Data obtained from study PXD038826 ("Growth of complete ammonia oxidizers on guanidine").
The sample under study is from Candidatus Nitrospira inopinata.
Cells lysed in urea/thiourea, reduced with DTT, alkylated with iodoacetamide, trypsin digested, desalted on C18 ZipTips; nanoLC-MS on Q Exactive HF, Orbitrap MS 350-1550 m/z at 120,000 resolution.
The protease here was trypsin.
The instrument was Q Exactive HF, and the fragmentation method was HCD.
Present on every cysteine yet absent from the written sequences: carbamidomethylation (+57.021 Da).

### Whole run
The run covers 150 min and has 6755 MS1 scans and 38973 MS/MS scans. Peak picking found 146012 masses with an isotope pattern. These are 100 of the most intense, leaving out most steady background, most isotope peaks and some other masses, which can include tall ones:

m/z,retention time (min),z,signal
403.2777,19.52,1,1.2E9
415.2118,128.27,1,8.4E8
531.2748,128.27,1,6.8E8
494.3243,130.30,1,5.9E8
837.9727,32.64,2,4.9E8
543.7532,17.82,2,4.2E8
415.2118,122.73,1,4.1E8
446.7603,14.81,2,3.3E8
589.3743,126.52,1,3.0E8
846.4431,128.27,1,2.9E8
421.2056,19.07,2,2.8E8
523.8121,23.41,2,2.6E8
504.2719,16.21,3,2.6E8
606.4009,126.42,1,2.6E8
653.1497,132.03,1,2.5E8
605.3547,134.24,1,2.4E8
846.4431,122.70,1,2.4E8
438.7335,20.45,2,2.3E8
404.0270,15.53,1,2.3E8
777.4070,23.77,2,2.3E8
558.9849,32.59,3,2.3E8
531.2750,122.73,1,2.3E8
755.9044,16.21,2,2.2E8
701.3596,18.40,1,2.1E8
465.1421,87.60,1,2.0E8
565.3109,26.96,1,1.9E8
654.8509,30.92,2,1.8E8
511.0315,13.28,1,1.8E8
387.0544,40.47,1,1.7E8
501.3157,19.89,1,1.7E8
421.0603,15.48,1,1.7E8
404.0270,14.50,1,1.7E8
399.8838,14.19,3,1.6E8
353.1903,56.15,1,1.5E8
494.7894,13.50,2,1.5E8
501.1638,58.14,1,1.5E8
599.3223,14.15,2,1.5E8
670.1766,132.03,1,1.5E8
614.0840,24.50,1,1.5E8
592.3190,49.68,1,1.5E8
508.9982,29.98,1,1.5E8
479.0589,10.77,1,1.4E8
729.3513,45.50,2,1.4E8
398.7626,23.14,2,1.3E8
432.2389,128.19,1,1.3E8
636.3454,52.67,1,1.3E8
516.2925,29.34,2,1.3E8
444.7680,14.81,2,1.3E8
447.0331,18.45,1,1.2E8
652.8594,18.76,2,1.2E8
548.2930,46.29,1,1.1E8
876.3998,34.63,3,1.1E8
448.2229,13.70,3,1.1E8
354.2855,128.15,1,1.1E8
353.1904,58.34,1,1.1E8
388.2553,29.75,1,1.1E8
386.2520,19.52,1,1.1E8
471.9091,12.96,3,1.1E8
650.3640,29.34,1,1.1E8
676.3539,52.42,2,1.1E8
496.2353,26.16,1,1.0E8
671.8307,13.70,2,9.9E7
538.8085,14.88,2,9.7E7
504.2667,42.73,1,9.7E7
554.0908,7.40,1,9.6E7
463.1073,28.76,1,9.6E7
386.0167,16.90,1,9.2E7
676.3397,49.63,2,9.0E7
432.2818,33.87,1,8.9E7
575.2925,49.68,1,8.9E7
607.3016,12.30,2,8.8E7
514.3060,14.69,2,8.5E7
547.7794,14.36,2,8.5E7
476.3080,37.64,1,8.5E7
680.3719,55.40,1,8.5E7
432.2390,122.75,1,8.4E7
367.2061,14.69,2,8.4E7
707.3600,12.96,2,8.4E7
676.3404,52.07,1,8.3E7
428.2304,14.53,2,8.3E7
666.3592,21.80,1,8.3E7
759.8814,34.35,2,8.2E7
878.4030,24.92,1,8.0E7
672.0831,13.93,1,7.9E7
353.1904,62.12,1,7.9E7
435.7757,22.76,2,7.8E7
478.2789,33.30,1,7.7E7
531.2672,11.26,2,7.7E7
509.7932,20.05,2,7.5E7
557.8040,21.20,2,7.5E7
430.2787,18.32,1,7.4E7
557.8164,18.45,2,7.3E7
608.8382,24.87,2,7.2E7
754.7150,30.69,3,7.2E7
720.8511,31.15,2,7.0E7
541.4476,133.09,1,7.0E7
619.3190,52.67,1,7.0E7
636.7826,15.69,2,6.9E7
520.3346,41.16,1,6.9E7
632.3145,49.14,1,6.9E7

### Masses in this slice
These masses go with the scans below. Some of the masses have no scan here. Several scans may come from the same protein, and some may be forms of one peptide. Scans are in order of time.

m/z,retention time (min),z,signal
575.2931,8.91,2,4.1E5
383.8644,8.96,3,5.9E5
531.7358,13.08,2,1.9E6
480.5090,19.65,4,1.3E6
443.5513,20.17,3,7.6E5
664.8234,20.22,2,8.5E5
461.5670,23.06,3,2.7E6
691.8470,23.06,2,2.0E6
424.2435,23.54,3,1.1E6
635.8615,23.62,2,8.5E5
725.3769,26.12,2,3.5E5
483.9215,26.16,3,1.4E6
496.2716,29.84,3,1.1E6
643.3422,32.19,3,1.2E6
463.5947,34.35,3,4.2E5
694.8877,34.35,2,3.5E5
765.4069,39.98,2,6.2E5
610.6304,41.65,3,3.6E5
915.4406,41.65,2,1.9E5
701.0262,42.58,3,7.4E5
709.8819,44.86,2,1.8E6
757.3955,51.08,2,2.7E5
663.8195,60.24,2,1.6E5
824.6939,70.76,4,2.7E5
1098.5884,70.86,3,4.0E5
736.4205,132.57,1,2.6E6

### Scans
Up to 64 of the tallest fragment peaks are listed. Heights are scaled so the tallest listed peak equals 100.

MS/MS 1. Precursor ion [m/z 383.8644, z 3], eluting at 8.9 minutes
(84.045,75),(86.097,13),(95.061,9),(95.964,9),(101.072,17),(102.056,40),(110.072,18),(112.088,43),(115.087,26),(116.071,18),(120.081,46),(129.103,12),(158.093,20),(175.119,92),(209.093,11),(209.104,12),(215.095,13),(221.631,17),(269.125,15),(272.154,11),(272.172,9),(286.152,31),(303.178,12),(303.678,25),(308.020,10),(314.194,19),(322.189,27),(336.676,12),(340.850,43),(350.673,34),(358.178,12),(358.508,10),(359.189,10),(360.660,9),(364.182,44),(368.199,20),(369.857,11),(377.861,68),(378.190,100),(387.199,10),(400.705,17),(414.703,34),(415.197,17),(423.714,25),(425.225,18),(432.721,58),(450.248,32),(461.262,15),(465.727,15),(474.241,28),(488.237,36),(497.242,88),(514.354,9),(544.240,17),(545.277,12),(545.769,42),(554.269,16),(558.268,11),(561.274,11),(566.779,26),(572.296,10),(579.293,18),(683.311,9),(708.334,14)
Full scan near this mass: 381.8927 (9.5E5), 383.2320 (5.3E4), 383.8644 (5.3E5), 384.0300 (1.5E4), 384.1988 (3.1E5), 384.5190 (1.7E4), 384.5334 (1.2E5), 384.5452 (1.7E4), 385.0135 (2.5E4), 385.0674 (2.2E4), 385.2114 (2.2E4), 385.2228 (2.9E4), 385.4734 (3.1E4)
Fragment annotation: 175.12 y1+ +R, 322.19 y2+ +F, 450.25 y3+ +Q, 579.29 y4+ +E, 708.33 y5+ +E, 432.72 y6++ +R, 497.24 y7++ +E, 286.15 b2+ +RE, 221.63 b3++ +R, 350.67 b5++ +EE, 414.70 b6++ +Q, 488.24 b7++ +F, 158.09 y1-NH3+, 423.71 y6-H2O++, 269.13 b2-NH3+, 425.23 b3-NH3+, 554.27 b4-NH3+, 683.31 b5-NH3+, 377.86 prec-H2O+++, 378.19 prec-NH3+++, 415.20 int(ERE), 544.24 int(EREE), 84.05 E-H2O immonium, 101.07 Q immonium, 102.06 E immonium, 112.09 R-NH3 immonium, 120.08 F immonium
Possible identities:
  REREEQFR [firm]
Source protein: Putative Outer membrane chaperone Skp (NITINOP_3136, A0A0S4KUM4, Candidatus Nitrospira)

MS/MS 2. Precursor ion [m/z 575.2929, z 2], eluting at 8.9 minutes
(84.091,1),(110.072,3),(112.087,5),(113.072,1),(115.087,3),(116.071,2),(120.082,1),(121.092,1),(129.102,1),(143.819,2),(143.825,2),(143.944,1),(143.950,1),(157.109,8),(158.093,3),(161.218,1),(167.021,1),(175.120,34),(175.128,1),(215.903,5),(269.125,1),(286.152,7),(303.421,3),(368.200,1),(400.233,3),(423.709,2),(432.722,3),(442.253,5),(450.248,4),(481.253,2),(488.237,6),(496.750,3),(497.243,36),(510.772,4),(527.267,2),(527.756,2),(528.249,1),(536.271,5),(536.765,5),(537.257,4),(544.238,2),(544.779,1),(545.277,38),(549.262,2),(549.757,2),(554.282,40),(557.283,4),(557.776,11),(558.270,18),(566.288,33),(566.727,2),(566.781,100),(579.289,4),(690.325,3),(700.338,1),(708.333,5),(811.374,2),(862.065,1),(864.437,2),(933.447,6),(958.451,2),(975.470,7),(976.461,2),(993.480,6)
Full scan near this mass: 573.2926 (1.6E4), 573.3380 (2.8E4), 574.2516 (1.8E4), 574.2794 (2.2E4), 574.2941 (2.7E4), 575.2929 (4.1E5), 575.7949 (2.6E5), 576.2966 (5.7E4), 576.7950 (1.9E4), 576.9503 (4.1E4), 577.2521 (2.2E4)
Same neutral mass as scan 1, at another charge and at about the same time. The peaks in common include that scan's b2+, b7++, y1+, y3+, y4+, y5+, y6++ and y7++.
Fragment annotation: 175.12 y1+ +R, 450.25 y3+ +QF, 579.29 y4+ +E, 708.33 y5+ +E, 864.44 y6+ +R, 432.72 y6++, 993.48 y7+ +E, 497.24 y7++, 286.15 b2+ +RE, 442.25 b3+ +R, 700.34 b5+ +EE, 975.47 b7+ +QF, 488.24 b7++, 157.11 y1-H2O+, 158.09 y1-NH3+, 690.33 y5-H2O+, 269.13 b2-NH3+, 811.37 b6-NH3+, 566.29 prec-H2O++, 566.78 prec-NH3++, 544.24 int(EREE), 112.09 R-NH3 immonium, 120.08 F immonium
Possible identities:
  REREEQFR [firm]
Source protein: Putative Outer membrane chaperone Skp (NITINOP_3136, A0A0S4KUM4, Candidatus Nitrospira)

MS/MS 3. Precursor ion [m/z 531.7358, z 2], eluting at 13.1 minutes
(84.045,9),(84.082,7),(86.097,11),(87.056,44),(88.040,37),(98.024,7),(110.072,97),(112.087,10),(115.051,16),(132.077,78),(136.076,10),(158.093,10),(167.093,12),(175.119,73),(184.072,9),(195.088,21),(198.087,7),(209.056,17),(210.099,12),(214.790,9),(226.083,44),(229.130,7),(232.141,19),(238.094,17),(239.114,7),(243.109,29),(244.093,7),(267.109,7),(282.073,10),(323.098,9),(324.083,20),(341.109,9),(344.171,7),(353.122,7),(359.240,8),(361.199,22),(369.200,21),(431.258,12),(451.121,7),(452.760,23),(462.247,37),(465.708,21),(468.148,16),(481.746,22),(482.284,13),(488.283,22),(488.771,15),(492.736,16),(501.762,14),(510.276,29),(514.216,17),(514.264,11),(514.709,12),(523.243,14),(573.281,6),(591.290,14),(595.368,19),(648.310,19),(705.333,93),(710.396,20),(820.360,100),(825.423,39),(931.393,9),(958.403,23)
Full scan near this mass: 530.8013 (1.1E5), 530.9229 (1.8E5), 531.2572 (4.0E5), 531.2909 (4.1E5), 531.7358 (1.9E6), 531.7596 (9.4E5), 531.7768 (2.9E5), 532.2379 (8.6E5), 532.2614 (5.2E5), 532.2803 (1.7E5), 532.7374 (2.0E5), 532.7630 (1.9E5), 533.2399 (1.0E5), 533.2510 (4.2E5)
Fragment annotation: 175.12 y1+ +R, 361.20 y2+ +W, 462.25 y3+ +T, 591.29 y4+ +E, 648.31 y5+ +G, 705.33 y6+ +G, 820.36 y7+ +D, 243.11 b2+ +NQ, 158.09 y1-NH3+, 344.17 y2-NH3+, 573.28 y4-H2O+, 931.39 y8-NH3+, 465.71 y8-H2O++, 226.08 b2-NH3+, 341.11 b3-NH3+, 87.06 a1+, 244.09 int(GGE), 84.05 E-H2O immonium, 88.04 D immonium, 112.09 R-NH3 immonium
Possible identities:
  NQDGGETWR [firm]
Source protein: Putative Peptidase M (NITINOP_1162, A0A0S4KS37, Candidatus Nitrospira)

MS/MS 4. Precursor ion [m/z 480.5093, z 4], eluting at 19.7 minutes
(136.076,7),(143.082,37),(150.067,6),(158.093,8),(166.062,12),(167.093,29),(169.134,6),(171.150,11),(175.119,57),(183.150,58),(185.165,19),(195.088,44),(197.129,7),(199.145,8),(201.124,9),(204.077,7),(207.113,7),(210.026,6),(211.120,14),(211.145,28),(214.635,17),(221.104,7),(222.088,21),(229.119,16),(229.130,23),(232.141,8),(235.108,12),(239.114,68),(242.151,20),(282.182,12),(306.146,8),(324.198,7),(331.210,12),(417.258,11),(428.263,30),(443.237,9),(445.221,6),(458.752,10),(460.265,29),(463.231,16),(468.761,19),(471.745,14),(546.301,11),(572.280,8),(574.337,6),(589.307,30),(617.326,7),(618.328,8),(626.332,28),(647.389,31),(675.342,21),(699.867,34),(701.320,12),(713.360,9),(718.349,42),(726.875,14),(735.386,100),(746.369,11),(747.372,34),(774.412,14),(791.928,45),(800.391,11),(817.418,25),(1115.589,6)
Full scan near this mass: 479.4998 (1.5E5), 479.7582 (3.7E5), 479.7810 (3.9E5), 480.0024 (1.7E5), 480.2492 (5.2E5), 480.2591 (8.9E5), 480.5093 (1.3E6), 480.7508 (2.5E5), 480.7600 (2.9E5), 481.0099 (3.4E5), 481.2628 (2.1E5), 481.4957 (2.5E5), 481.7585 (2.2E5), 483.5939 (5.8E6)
Fragment annotation: 175.12 y1+ +R, 232.14 y2+ +G, 331.21 y3+ +V, 428.26 y4+ +P, 214.64 y4++, 468.76 y8++, 626.33 y11++ +SID, 699.87 y12++ +F, 735.39 y13++ +A, 791.93 y14++ +L, 239.11 b2+ +TH, 158.09 y1-NH3+, 617.33 y11-H2O++, 726.88 y13-NH3++, 221.10 b2-H2O+, 211.12 a2+, 282.18 int(PLA), 306.15 int(AFS)
Possible identities:
  THPLAFSIDRTNHPVGR picked at isotope +1 [firm]
Source protein: Putative Peptidase M (NITINOP_1162, A0A0S4KS37, Candidatus Nitrospira)

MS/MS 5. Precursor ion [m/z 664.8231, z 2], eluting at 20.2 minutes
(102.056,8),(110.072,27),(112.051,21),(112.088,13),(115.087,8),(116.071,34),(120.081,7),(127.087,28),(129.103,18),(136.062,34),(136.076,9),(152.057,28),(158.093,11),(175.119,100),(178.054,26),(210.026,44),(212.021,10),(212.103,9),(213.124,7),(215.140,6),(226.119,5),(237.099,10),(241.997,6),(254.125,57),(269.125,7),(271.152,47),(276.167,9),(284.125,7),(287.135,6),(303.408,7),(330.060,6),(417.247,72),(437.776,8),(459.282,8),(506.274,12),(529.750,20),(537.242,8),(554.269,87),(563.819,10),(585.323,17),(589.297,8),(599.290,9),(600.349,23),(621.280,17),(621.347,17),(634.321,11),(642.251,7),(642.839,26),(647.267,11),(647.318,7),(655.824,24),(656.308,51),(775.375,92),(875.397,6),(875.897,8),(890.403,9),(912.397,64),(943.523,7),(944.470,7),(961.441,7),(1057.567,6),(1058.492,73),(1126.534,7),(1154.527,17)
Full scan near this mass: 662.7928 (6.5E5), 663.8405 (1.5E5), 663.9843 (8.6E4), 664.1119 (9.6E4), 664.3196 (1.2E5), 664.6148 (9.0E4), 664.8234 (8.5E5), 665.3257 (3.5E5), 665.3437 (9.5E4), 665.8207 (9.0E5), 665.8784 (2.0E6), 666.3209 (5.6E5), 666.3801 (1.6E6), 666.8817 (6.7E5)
Fragment annotation: 175.12 y1+ +R, 417.25 y3+ +IE, 589.30 y5+ +GD, 775.38 y6+ +W, 890.40 y7+ +D, 961.44 y8+ +A, 1058.49 y9+ +P, 529.75 y9++, 271.15 b2+ +NR, 554.27 b5+ +PAD, 912.40 b8+ +WGD, 1154.53 b10+ +IE, 158.09 y1-NH3+, 287.14 y2-NH3+, 599.29 y10-NH3++, 254.13 b2-NH3+, 537.24 b5-NH3+, 269.13 b5-NH3++, 1126.53 a10+, 656.31 prec-NH3++, 284.13 int(PAD), 642.25 int(PADWGD), 102.06 E immonium, 112.09 R-NH3 immonium
Possible identities:
  NRPADWGDIER [firm]
Source protein: Putative Peptidase M (NITINOP_1162, A0A0S4KS37, Candidatus Nitrospira)

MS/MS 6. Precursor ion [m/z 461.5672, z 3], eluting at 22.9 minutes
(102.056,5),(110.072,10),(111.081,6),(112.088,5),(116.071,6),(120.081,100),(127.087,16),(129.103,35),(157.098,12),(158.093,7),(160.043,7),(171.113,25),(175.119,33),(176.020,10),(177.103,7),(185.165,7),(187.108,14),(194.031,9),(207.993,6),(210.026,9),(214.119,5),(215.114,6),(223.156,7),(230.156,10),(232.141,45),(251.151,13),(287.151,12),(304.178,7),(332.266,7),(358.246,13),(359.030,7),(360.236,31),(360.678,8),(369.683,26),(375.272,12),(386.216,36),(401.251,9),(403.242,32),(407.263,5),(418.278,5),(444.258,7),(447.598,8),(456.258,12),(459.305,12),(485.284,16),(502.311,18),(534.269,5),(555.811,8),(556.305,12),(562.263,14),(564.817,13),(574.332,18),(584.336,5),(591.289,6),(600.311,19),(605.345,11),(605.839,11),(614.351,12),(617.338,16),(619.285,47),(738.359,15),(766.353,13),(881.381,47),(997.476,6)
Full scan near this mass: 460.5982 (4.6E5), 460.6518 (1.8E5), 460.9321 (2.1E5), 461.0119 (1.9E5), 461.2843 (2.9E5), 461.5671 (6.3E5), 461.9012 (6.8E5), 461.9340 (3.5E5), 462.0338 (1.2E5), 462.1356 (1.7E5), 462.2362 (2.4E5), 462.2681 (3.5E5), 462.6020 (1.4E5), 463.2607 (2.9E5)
Fragment annotation: 175.12 y1+ +R, 232.14 y2+ +G, 403.24 y3+ +K[+43.0058], 502.31 y4+ +V, 617.34 y5+ +D, 304.18 b2+ +FR, 562.26 b4+ +EE, 619.29 b5+ +G, 766.35 b6+ +F, 881.38 b7+ +D, 158.09 y1-NH3+, 215.11 y2-NH3+, 386.22 y3-NH3+, 485.28 y4-NH3+, 600.31 y5-NH3+, 287.15 b2-NH3+, 534.27 a4+, 591.29 a5+, 738.36 a6+, 102.06 E immonium, 112.09 R-NH3 immonium, 120.08 F immonium
Possible identities:
  FREEGFDVK[+43.0058]GR [good]
Source protein: Putative Peptidase M (NITINOP_1162, A0A0S4KS37, Candidatus Nitrospira)

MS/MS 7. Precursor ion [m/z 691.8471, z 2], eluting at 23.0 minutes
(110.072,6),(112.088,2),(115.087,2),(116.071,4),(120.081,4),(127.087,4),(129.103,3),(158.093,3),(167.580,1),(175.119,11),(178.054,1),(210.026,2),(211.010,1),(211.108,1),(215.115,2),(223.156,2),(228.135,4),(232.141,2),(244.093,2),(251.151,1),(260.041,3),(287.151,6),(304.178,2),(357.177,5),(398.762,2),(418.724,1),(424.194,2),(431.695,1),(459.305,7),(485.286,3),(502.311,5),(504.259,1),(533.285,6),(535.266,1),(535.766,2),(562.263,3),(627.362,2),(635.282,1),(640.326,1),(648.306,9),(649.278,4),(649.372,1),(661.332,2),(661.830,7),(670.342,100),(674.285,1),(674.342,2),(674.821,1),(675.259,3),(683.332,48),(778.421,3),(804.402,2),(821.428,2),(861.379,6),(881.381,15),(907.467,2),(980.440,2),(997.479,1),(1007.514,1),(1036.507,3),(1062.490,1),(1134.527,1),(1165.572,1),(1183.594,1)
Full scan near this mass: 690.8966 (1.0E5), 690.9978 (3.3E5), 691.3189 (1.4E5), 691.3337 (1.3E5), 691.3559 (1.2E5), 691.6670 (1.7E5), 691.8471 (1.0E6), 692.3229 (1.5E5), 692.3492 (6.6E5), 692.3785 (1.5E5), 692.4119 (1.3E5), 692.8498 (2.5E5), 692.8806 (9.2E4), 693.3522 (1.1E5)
The same neutral mass as scan 6, at another charge and at about the same time. Shared peaks include that scan's b2+, b4+, b7+, y1+, y2+ and y4+.
Fragment annotation: 175.12 y1+ +R, 232.14 y2+ +G, 502.31 y4+ +VK[+43.0058], 821.43 y7+ +GFD, 304.18 b2+ +FR, 562.26 b4+ +EE, 881.38 b7+ +GFD, 158.09 y1-NH3+, 215.12 y2-NH3+, 485.29 y4-NH3+, 804.40 y7-NH3+, 1062.49 y9-NH3+, 287.15 b2-NH3+, 1134.53 b9-NH3+, 683.33 prec-NH3++, 112.09 R-NH3 immonium, 120.08 F immonium
Possible identities:
  FREEGFDVK[+43.0058]GR [good]
Source protein: Putative Peptidase M (NITINOP_1162, A0A0S4KS37, Candidatus Nitrospira)

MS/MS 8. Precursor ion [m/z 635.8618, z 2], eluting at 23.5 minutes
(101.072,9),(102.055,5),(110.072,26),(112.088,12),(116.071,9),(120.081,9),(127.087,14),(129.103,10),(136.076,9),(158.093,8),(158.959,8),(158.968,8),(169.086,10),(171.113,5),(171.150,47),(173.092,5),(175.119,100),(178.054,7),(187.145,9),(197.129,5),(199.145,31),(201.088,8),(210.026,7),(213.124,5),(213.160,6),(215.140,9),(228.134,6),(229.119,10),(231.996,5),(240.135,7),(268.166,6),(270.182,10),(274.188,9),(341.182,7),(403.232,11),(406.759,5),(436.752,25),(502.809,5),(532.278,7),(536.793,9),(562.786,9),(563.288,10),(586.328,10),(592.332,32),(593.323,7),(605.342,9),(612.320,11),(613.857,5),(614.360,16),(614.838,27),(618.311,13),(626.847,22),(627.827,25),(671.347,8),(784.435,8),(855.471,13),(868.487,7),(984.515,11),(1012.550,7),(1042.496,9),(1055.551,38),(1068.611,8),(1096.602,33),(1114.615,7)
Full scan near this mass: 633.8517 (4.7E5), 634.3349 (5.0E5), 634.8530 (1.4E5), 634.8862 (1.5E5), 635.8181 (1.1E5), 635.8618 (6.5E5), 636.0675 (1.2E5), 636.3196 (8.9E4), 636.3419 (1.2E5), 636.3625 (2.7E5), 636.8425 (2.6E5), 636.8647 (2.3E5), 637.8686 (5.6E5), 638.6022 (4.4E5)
Fragment annotation: 175.12 y1+ +R, 403.23 y3+ +VE, 532.28 y4+ +E, 436.75 y7++ +ALR, 536.79 y9++ +AE, 586.33 y10++ +V, 199.15 b2+ +VV, 270.18 b3+ +A, 868.49 b8+, 1096.60 b10+ +VE, 158.09 y1-NH3+, 671.35 y5-NH3+, 784.44 y6-NH3+, 855.47 y7-NH3+, 984.52 y8-NH3+, 1055.55 y9-NH3+, 171.15 a2+, 1068.61 a10+, 171.11 int(VA), 173.09 int(AE-CO), 201.09 int(AE), 229.12 int(EV), 102.06 E immonium, 112.09 R-NH3 immonium
Possible identities:
  VVAEALREVER [firm]
Source protein: Methionine aminopeptidase (map, A0A0S4KU81, Candidatus Nitrospira)

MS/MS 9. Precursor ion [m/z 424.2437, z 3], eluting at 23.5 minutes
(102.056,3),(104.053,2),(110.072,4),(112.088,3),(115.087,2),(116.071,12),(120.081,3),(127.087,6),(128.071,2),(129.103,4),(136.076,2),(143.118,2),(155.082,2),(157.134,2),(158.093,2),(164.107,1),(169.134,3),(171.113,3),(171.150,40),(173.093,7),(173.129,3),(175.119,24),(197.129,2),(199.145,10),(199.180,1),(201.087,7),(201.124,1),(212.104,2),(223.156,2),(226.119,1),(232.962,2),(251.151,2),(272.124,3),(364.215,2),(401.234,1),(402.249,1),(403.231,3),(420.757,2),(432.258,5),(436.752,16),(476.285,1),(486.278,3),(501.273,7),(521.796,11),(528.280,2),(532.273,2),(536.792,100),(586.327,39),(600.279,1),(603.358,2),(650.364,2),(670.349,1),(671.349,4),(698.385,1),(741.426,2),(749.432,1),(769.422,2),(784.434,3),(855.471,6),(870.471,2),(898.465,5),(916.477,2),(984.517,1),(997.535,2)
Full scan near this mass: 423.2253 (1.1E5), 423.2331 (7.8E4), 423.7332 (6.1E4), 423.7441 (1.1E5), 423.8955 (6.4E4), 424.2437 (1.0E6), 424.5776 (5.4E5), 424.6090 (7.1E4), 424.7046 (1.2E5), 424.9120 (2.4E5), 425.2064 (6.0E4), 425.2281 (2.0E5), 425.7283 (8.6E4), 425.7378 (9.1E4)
The same neutral mass as scan 8, at another charge and at about the same time. Shared peaks include scan 8's b2+, y1+, y3+, y4+, y7++, y9++ and y10++.
Fragment annotation: 175.12 y1+ +R, 403.23 y3+ +VE, 532.27 y4+ +E, 401.23 y6++ +LR, 436.75 y7++ +A, 501.27 y8++ +E, 536.79 y9++ +A, 586.33 y10++ +V, 199.15 b2+ +VV, 158.09 y1-NH3+, 671.35 y5-NH3+, 784.43 y6-NH3+, 855.47 y7-NH3+, 984.52 y8-NH3+, 528.28 y9-NH3++, 171.15 a2+, 143.12 int(VA-CO), 171.11 int(VA), 173.09 int(AE-CO), 201.09 int(AE), 272.12 int(AEA), 102.06 E immonium, 112.09 R-NH3 immonium
Possible identities:
  VVAEALREVER [firm]
Source protein: Methionine aminopeptidase (map, A0A0S4KU81, Candidatus Nitrospira)

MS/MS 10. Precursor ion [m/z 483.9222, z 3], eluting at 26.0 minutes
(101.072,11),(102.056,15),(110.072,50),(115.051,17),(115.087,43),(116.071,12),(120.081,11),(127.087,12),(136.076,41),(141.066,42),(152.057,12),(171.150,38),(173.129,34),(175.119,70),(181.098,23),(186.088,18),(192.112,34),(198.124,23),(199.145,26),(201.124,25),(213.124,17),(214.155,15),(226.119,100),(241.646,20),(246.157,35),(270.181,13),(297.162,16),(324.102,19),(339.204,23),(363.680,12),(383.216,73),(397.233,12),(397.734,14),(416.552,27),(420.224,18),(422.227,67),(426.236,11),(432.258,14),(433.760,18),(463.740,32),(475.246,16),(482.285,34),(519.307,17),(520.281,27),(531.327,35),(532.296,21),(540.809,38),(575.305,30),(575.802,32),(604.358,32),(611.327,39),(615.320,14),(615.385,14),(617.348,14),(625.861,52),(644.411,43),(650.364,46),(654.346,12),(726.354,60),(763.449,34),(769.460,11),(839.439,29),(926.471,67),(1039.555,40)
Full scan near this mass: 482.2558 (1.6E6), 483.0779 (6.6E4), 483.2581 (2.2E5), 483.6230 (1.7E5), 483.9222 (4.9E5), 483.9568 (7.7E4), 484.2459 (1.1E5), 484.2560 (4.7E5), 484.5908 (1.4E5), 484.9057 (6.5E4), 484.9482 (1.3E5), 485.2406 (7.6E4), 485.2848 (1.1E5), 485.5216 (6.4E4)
Fragment annotation: 175.12 y1+ +R, 246.16 y2+ +A, 383.22 y3+ +H, 192.11 y3++, 482.29 y4+ +V, 241.65 y4++, 611.33 y5+ +E, 726.35 y6+ +D, 363.68 y6++, 420.22 y7++ +L, 926.47 y8+ +S, 463.74 y8++, 1039.56 y9+ +L, 520.28 y9++, 422.23 y11+++ +PQ, 115.05 b2+ +GG, 186.09 b3+ +A, 297.16 y5-H2O++, 575.31 y10-H2O++, 575.80 y10-NH3++, 173.13 int(LS-CO), 198.12 int(PQ-CO), 201.12 int(LS), 226.12 int(PQ), 339.20 int(PQL), 426.24 int(PQLS), 654.35 int(PQLSLD), 101.07 Q immonium, 102.06 E immonium, 110.07 H immonium
Possible identities:
  GGAPQLSLDEVHAR [firm]
Source protein: Putative Peptidase M (NITINOP_1162, A0A0S4KS37, Candidatus Nitrospira)

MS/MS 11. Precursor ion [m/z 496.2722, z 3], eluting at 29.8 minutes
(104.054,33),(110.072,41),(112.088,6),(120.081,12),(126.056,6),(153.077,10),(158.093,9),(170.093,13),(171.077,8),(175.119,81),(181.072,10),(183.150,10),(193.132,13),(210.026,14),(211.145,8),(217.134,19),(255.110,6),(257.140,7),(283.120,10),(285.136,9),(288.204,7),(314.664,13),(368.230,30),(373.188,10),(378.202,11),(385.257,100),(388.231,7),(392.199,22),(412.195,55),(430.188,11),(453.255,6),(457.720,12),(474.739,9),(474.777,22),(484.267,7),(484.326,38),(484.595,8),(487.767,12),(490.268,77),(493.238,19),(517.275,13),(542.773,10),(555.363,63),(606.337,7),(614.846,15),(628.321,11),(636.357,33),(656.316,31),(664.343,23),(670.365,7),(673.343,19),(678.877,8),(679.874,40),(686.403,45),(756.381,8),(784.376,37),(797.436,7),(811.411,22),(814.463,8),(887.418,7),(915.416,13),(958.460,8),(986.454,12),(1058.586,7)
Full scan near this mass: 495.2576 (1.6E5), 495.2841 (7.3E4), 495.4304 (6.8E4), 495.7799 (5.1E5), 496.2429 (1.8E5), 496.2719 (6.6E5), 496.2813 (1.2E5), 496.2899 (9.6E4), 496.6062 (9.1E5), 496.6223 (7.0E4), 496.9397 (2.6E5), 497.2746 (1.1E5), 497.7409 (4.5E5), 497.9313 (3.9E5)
Fragment annotation: 175.12 y1+ +R, 288.20 y2+ +L, 385.26 y3+ +P, 193.13 y3++, 484.33 y4+ +V, 555.36 y5+ +A, 686.40 y6+ +M, 814.46 y7+ +Q, 1058.59 y9+ +PF, 636.36 y11++ +GR, 679.87 y12++ +S, 673.34 b6+, 158.09 y1-NH3+, 368.23 y3-NH3+, 797.44 y7-NH3+, 255.11 b3-H2O+, 412.20 b4-NH3+, 656.32 b6-NH3+, 784.38 b7-NH3+, 392.20 b7-H2O++, 915.42 b8-NH3+, 457.72 b8-H2O++, 986.45 b9-NH3+, 493.24 b9-H2O++, 542.77 b10-H2O++, 490.27 prec-H2O+++, 183.15 int(PL-CO), 211.15 int(PL), 373.19 int(PFQ), 104.05 M immonium, 112.09 R-NH3 immonium, 120.08 F immonium
Possible identities:
  QSGRPFQMAVPLR [firm]
Source protein: Putative Peptidase M (NITINOP_1162, A0A0S4KS37, Candidatus Nitrospira)

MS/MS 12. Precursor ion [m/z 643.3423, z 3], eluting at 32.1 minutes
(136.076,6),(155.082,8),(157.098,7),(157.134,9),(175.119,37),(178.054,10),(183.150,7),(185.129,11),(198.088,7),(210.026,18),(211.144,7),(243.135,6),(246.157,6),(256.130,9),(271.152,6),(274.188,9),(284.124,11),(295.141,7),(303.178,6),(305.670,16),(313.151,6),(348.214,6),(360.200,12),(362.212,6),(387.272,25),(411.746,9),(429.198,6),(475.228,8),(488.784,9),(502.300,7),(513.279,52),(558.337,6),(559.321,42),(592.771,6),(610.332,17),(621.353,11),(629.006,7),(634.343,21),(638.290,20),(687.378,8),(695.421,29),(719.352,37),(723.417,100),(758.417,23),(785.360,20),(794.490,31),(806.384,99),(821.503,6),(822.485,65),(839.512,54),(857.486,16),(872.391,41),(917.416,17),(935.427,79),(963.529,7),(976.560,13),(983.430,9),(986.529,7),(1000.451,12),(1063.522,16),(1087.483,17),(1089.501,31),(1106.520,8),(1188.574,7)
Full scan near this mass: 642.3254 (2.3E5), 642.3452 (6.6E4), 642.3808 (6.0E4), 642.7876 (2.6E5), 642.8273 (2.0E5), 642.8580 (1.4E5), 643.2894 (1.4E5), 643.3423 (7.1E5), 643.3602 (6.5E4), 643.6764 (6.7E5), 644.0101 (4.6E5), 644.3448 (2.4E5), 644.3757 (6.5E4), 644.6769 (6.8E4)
Fragment annotation: 175.12 y1+ +R, 274.19 y2+ +V, 387.27 y3+ +L, 502.30 y4+ +D, 559.32 y5+ +G, 719.35 y6+ +C, 806.38 y7+ +S, 935.43 y8+ +E, 1106.52 y9+ +K[+43.0058], 271.15 b2+ +NR, 513.28 b4+ +IE, 610.33 b5+ +P, 305.67 b5++, 723.42 b6+ +L, 362.21 b6++, 822.49 b7+ +V, 411.75 b7++, 917.42 y8-H2O+, 1089.50 y9-NH3+, 1188.57 y10-NH3+, 976.56 b8-NH3+, 488.78 b8-NH3++, 695.42 a6+, 794.49 a7+, 183.15 int(PL-CO), 211.14 int(PL), 243.14 int(IE)
Possible identities:
  NRIEPLVK[+43.0058]ESCGDLVR [good]
Source protein: Putative Peptidase M (NITINOP_1162, A0A0S4KS37, Candidatus Nitrospira)

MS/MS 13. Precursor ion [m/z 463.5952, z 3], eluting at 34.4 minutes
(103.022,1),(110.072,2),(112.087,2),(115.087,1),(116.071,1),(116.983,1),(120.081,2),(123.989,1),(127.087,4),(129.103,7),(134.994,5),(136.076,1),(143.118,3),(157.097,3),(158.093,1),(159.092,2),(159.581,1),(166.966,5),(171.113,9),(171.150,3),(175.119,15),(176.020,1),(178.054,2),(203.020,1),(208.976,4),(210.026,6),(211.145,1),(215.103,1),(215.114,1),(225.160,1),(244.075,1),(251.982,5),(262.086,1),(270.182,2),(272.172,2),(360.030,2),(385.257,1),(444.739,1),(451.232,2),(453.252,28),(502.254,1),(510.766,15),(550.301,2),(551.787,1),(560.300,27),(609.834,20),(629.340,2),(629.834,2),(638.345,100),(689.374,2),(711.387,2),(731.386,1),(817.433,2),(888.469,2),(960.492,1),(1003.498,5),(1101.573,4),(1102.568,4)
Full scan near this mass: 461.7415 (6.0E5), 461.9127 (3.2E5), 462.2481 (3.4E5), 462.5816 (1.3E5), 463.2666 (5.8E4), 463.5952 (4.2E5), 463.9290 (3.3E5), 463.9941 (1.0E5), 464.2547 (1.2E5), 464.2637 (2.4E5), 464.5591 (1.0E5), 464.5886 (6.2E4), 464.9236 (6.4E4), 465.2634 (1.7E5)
Fragment annotation: 175.12 y1+ +R, 451.23 y3+ +FE, 550.30 y4+ +V, 453.25 y7++ +AQR, 510.77 y8++ +D, 560.30 y9++ +V, 609.83 y10++ +V, 638.35 y11++ +G, 171.11 b2+ +IG, 270.18 b3+ +V, 158.09 y1-NH3+, 689.37 y5-NH3+, 817.43 y6-NH3+, 888.47 y7-NH3+, 444.74 y7-NH3++, 1003.50 y8-NH3+, 502.25 y8-NH3++, 1101.57 y9-H2O+, 1102.57 y9-NH3+, 551.79 y9-NH3++, 629.34 y11-H2O++, 629.83 y11-NH3++, 143.12 a2+, 129.10 int(GV-CO), 157.10 int(GV), 215.10 int(VD), 112.09 R-NH3 immonium, 120.08 F immonium
Possible identities:
  IGVVDAQRVFER [firm]
Source protein: Putative Outer membrane chaperone Skp (NITINOP_3136, A0A0S4KUM4, Candidatus Nitrospira)

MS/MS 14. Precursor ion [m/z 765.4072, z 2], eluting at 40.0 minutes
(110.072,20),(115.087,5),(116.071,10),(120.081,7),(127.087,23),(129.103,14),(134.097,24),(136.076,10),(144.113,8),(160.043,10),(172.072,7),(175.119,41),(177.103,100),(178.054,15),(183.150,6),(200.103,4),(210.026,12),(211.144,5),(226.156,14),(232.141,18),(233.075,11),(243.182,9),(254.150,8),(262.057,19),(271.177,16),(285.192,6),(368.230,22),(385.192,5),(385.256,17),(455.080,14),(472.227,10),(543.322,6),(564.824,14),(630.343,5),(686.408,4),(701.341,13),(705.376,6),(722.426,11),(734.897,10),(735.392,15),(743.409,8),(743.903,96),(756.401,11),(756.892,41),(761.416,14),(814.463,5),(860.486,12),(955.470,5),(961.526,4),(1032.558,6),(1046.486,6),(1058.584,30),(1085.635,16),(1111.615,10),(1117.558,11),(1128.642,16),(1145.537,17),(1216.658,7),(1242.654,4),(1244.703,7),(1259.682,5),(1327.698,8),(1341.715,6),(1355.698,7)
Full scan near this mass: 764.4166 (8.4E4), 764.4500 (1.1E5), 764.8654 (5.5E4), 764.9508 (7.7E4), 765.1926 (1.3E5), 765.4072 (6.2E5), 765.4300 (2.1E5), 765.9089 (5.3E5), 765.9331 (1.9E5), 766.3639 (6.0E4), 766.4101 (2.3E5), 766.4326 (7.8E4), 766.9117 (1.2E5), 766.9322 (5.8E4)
Relative to scan 11, the neutral mass is about 43.01 Da heavier. Shared peaks include scan 11's y1+, y3+, y6+, y7+ and y9+.
Fragment annotation: 175.12 y1+ +R, 385.26 y3+ +PL, 686.41 y6+ +MAV, 814.46 y7+ +Q, 961.53 y8+ +F, 1058.58 y9+ +P, 172.07 b1+ +[+43.0058]-Q, 472.23 b4+ +SGR, 1046.49 b9+, 1355.70 b12+ +VPL, 271.18 y2-NH3+, 368.23 y3-NH3+, 1341.72 y12-NH3+, 1327.70 a12+, 756.40 prec-H2O++, 756.89 prec-NH3++, 120.08 F immonium
Possible identities:
  [+43.0058]-QSGRPFQMAVPLR [good]
Source protein: Putative Peptidase M (NITINOP_1162, A0A0S4KS37, Candidatus Nitrospira)

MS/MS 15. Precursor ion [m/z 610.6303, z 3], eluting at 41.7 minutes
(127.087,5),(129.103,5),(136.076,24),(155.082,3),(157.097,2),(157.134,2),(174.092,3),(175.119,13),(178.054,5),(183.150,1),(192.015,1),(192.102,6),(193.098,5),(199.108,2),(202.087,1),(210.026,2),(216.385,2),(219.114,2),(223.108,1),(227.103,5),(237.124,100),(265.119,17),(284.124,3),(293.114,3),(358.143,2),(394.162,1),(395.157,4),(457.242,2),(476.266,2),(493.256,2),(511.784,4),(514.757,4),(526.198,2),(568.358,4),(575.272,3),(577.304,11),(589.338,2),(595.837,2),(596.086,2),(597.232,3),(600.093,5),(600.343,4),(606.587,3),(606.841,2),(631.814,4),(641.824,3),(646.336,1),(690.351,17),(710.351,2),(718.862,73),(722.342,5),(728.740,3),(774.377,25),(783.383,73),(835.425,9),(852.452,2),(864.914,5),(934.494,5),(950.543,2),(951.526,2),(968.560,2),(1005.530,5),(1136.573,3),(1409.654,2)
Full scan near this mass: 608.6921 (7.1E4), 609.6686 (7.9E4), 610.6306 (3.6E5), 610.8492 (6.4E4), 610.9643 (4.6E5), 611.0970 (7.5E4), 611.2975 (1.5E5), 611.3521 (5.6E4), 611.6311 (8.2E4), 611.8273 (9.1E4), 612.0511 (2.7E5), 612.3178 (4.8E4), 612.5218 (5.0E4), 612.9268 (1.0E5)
Fragment annotation: 175.12 y1+ +R, 852.45 y6+, 951.53 y7+ +V, 476.27 y7++, 511.78 y8++ +A, 577.30 y9++ +M, 641.82 y10++ +E, 690.35 y11++ +P, 718.86 y12++ +G, 783.38 y13++ +E, 864.91 y14++ +Y, 265.12 b2+ +TY, 394.16 b3+ +E, 575.27 y4-NH3+, 722.34 y5-NH3+, 835.43 y6-NH3+, 934.49 y7-NH3+, 1005.53 y8-NH3+, 1136.57 y9-NH3+, 710.35 y12-NH3++, 774.38 y13-H2O++, 237.12 a2+, 127.09 int(GP-CO), 155.08 int(GP), 199.11 int(PE-CO), 227.10 int(PE), 284.12 int(EGP), 293.11 int(YE), 358.14 int(PEM), 136.08 Y immonium
Possible identities:
  TYEGPEMAVLFTCRR [firm]
Source protein: Putative Peptidase M (NITINOP_1162, A0A0S4KS37, Candidatus Nitrospira)

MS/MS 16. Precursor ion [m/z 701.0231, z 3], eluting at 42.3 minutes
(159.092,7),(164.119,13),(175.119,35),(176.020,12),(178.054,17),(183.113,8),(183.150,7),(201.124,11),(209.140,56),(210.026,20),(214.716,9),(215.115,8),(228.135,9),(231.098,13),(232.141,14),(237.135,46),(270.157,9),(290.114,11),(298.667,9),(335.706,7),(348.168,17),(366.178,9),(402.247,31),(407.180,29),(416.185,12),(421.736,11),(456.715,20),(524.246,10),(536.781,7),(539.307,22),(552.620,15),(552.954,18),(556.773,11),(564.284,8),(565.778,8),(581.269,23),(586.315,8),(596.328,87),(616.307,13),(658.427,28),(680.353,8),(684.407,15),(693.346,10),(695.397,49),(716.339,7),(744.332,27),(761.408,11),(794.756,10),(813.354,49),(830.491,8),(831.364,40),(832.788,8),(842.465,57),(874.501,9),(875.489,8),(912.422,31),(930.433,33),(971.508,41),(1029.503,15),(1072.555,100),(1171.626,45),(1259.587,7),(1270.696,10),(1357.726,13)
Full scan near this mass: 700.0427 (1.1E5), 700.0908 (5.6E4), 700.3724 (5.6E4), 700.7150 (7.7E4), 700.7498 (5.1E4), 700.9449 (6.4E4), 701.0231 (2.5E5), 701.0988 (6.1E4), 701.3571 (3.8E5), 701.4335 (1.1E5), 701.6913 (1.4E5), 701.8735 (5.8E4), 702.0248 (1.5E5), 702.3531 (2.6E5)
Fragment annotation: 175.12 y1+ +R, 232.14 y2+ +G, 402.25 y4+ +GI, 539.31 y5+ +H, 270.16 y5++, 596.33 y6+ +G, 298.67 y6++, 695.40 y7+ +V, 842.47 y8+ +F, 421.74 y8++, 971.51 y9+ +E, 1072.56 y10+ +T, 536.78 y10++, 1171.63 y11+ +V, 586.32 y11++, 1270.70 y12+ +V, 1357.73 y13+ +S, 237.14 b2+ +HV, 366.18 b3+ +E, 524.25 b5+ +SA, 581.27 b6+ +G, 744.33 b7+ +Y, 831.36 b8+ +S, 416.19 b8++, 930.43 b9+ +V, 1029.50 b10+ +V, 565.78 b11++ +T, 1259.59 b12+ +E, 215.12 y2-NH3+, 348.17 b3-H2O+, 813.35 b8-H2O+, 407.18 b8-H2O++, 912.42 b9-H2O+, 456.72 b9-H2O++, 556.77 b11-H2O++, 209.14 a2+, 716.34 a7+, 183.11 int(VT-H2O), 201.12 int(VT), 228.14 int(GIG), 231.10 int(TE)
Possible identities:
  HVESAGYSVVTEFVGHGIGR [firm]
Source protein: Methionine aminopeptidase (map, A0A0S4KU81, Candidatus Nitrospira)

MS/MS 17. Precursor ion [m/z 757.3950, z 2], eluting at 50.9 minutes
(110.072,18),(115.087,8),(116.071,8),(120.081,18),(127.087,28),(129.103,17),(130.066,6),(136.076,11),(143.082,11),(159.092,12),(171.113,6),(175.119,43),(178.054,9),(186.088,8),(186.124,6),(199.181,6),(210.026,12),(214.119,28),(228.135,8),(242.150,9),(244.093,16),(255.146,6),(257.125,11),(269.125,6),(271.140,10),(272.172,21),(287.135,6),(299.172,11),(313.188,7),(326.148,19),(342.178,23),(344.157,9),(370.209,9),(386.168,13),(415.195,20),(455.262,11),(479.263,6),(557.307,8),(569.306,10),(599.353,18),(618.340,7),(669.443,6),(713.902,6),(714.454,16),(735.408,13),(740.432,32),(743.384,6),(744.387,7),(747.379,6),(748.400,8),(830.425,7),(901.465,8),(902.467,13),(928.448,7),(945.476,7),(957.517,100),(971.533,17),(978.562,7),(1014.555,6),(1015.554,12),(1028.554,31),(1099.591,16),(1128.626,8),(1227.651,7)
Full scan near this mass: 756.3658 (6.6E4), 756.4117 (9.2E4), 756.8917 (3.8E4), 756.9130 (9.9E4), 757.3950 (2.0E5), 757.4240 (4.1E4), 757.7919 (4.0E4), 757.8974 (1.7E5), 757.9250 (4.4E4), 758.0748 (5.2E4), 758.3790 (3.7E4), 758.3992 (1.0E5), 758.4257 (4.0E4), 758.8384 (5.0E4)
Fragment annotation: 175.12 y1+ +R, 599.35 y5+, 971.53 y8+ +PFQ, 1028.55 y9+ +G, 1099.59 y10+ +A, 1227.65 y12+ +GA, 186.09 b2+ +[+43.0058]-AA, 287.14 b3+ +T, 344.16 b4+ +G, 415.20 b5+ +A, 269.13 b3-H2O+, 326.15 b4-H2O+, 257.13 int(GAAG), 569.31 int(PFQPV), 120.08 F immonium
Possible identities:
  [+43.0058]-AATGAAGPFQPVLDR [good]
Source protein: Putative Peptidase M (NITINOP_1162, A0A0S4KS37, Candidatus Nitrospira)

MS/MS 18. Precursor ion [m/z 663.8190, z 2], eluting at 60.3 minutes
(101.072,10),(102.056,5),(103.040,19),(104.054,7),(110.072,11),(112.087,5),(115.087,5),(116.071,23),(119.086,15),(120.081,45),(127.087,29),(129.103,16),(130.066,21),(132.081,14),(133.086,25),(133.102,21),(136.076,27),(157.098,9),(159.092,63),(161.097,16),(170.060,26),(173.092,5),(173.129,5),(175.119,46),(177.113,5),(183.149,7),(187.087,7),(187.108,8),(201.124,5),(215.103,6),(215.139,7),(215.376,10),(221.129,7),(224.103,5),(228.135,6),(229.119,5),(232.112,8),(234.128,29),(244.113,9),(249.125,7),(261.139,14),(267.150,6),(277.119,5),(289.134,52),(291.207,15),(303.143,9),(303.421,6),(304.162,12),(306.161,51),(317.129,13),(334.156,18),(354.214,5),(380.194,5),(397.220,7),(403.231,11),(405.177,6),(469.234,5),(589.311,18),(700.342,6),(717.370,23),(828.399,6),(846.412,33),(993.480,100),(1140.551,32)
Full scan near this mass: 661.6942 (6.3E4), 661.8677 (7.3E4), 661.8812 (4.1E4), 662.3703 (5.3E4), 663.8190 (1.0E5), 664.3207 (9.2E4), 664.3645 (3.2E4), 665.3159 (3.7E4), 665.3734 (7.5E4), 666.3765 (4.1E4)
Fragment annotation: 175.12 y1+ +R, 304.16 y2+ +E, 403.23 y3+ +V, 589.31 y4+ +W, 717.37 y5+ +Q, 846.41 y6+ +E, 993.48 y7+ +F, 1140.55 y8+ +F, 334.16 b2+ +WF, 700.34 y5-NH3+, 828.40 y6-H2O+, 306.16 a2+, 201.12 int(VE-CO), 229.12 int(VE), 249.13 int(FE-CO), 277.12 int(FE), 405.18 int(FEQ), 101.07 Q immonium, 102.06 E immonium, 112.09 R-NH3 immonium, 120.08 F immonium, 159.09 W immonium
Possible identities:
  WFFEQWVER [firm]
Source protein: Putative Peptidase M (NITINOP_1162, A0A0S4KS37, Candidatus Nitrospira)

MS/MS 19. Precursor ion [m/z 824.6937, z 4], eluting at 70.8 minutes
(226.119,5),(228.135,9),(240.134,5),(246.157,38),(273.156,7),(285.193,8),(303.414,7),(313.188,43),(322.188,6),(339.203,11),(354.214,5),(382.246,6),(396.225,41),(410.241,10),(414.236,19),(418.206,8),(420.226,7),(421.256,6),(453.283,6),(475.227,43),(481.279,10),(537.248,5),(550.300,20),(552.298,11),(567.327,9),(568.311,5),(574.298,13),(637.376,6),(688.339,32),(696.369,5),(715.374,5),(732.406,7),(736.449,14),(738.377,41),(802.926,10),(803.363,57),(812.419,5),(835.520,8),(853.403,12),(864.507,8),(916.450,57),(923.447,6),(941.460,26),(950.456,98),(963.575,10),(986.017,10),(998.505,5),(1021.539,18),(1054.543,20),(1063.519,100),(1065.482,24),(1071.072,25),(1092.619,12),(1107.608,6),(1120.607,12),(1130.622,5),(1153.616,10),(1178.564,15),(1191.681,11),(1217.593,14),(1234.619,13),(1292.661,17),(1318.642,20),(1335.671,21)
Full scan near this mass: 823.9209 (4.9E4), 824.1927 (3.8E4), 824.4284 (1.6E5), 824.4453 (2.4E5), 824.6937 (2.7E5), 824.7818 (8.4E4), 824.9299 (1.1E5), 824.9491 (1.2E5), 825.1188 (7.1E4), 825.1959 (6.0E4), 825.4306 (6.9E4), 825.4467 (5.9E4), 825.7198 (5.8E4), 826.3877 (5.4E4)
Fragment annotation: 322.19 y2+ +FR, 421.26 y3+ +V, 552.30 y4+ +M, 738.38 y5+ +W, 853.40 y6+ +D, 950.46 y7+ +P, 1065.48 y8+ +D, 1178.56 y9+ +L, 986.02 y16++, 1021.54 y17++ +A, 1071.07 y18++ +V, 1120.61 y19++ +V, 339.20 b4+, 410.24 b5+ +A, 481.28 b6+ +A, 812.42 b9+ +TTE, 941.46 b10+ +E, 1054.54 b11+ +L, 1153.62 b12+ +V, 923.45 b10-H2O+, 382.25 a5+, 453.28 a6+, 226.12 int(GPA), 240.13 int(PAA)
Possible identities:
  LGPAAATTEELVVAARPLQVQLDPDWMVFR picked at isotope +2 [firm]
Source protein: Putative Peptidase M (NITINOP_1162, A0A0S4KS37, Candidatus Nitrospira)

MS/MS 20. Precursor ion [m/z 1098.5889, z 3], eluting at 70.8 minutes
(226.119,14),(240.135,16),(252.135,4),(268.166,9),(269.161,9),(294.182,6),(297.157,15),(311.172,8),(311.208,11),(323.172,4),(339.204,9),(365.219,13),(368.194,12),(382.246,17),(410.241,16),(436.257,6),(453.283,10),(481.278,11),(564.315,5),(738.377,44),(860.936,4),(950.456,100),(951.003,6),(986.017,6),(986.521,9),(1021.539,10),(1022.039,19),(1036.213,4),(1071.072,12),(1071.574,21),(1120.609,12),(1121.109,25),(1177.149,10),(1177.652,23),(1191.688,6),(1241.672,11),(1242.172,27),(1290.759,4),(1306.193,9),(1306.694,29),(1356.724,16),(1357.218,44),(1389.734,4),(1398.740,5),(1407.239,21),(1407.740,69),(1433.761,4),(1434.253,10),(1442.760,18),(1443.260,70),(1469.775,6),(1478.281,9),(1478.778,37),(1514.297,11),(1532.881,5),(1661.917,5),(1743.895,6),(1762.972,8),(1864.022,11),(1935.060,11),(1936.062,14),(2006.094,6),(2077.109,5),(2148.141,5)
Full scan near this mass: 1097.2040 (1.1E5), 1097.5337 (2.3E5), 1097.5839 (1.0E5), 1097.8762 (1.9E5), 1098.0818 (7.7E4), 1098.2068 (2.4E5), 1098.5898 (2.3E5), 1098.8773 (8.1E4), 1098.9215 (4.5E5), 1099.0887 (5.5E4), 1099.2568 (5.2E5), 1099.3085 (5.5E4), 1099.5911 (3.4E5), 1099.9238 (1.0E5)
Fragment annotation: 738.38 y5+, 950.46 y7+ +PD, 1743.90 y14+, 986.02 y16++ +AR, 1021.54 y17++ +A, 1071.07 y18++ +V, 1120.61 y19++ +V, 1177.15 y20++ +L, 1241.67 y21++ +E, 1306.19 y22++ +E, 1356.72 y23++ +T, 1407.24 y24++ +T, 1442.76 y25++ +A, 1478.28 y26++ +A, 268.17 b3+ +LGP, 339.20 b4+ +A, 410.24 b5+ +A, 481.28 b6+ +A, 1398.74 y24-NH3++, 1433.76 y25-H2O++, 1434.25 y25-NH3++, 1469.78 y26-NH3++, 564.32 b7-H2O+, 311.21 a4+, 382.25 a5+, 453.28 a6+, 226.12 int(GPA), 240.14 int(PAA), 297.16 int(GPAA), 311.17 int(PAAA), 986.52 y16++ 13C, 1022.04 y17++ 13C, 1071.57 y18++ 13C, 1121.11 y19++ 13C, 1177.65 y20++ 13C, 1242.17 y21++ 13C, 1357.22 y23++ 13C, 1407.74 y24++ 13C
Possible identities:
  LGPAAATTEELVVAARPLQVQLDPDWMVFR [firm]
Source protein: Putative Peptidase M (NITINOP_1162, A0A0S4KS37, Candidatus Nitrospira)

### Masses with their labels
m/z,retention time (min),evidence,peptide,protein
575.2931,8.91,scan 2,REREEQFR,Putative Outer membrane chaperone Skp (A0A0S4KUM4)
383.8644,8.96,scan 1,REREEQFR,Putative Outer membrane chaperone Skp (A0A0S4KUM4)
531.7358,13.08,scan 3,NQDGGETWR,Putative Peptidase M (A0A0S4KS37)
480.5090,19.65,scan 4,THPLAFSIDRTNHPVGR picked at isotope +1,Putative Peptidase M (A0A0S4KS37)
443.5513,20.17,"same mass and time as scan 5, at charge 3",NRPADWGDIER,Putative Peptidase M (A0A0S4KS37)
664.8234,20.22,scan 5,NRPADWGDIER,Putative Peptidase M (A0A0S4KS37)
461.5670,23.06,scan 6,FREEGFDVK[+43.0058]GR,Putative Peptidase M (A0A0S4KS37)
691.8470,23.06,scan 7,FREEGFDVK[+43.0058]GR,Putative Peptidase M (A0A0S4KS37)
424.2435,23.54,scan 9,VVAEALREVER,map
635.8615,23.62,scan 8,VVAEALREVER,map
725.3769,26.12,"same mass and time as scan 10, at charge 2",GGAPQLSLDEVHAR,Putative Peptidase M (A0A0S4KS37)
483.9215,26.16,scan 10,GGAPQLSLDEVHAR,Putative Peptidase M (A0A0S4KS37)
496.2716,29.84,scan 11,QSGRPFQMAVPLR,Putative Peptidase M (A0A0S4KS37)
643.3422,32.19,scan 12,NRIEPLVK[+43.0058]ESCGDLVR,Putative Peptidase M (A0A0S4KS37)
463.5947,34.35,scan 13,IGVVDAQRVFER,Putative Outer membrane chaperone Skp (A0A0S4KUM4)
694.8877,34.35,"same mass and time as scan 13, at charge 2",IGVVDAQRVFER,Putative Outer membrane chaperone Skp (A0A0S4KUM4)
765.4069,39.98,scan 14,[+43.0058]-QSGRPFQMAVPLR,Putative Peptidase M (A0A0S4KS37)
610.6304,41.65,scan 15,TYEGPEMAVLFTCRR,Putative Peptidase M (A0A0S4KS37)
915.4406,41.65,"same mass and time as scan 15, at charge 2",TYEGPEMAVLFTCRR,Putative Peptidase M (A0A0S4KS37)
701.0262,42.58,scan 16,HVESAGYSVVTEFVGHGIGR,map
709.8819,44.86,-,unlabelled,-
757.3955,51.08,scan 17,[+43.0058]-AATGAAGPFQPVLDR,Putative Peptidase M (A0A0S4KS37)
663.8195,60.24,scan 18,WFFEQWVER,Putative Peptidase M (A0A0S4KS37)
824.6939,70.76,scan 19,LGPAAATTEELVVAARPLQVQLDPDWMVFR picked at isotope +2,Putative Peptidase M (A0A0S4KS37)
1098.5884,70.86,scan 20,LGPAAATTEELVVAARPLQVQLDPDWMVFR,Putative Peptidase M (A0A0S4KS37)
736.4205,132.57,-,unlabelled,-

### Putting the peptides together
- Scans 1, 2 and 13: 2 peptides of Putative Outer membrane chaperone Skp (NITINOP_3136, A0A0S4KUM4, Candidatus Nitrospira). These scans cover residues 42-53 and 102-109 of its 188 residues.
- Scans 3, 4, 5, 6, 7, 10, 11, 12, 14, 15, 17, 18, 19 and 20: 11 peptides of Putative Peptidase M (NITINOP_1162, A0A0S4KS37, Candidatus Nitrospira). These scans cover residues 133-149, 472-482, 494-516, 520-528, 535-547, 561-590, 615-629 and 669-710 of its 773 residues.
- Scans 8, 9 and 16: 2 peptides of Methionine aminopeptidase (map, A0A0S4KU81, Candidatus Nitrospira). These scans cover residues 19-29 and 153-172 of its 254 residues.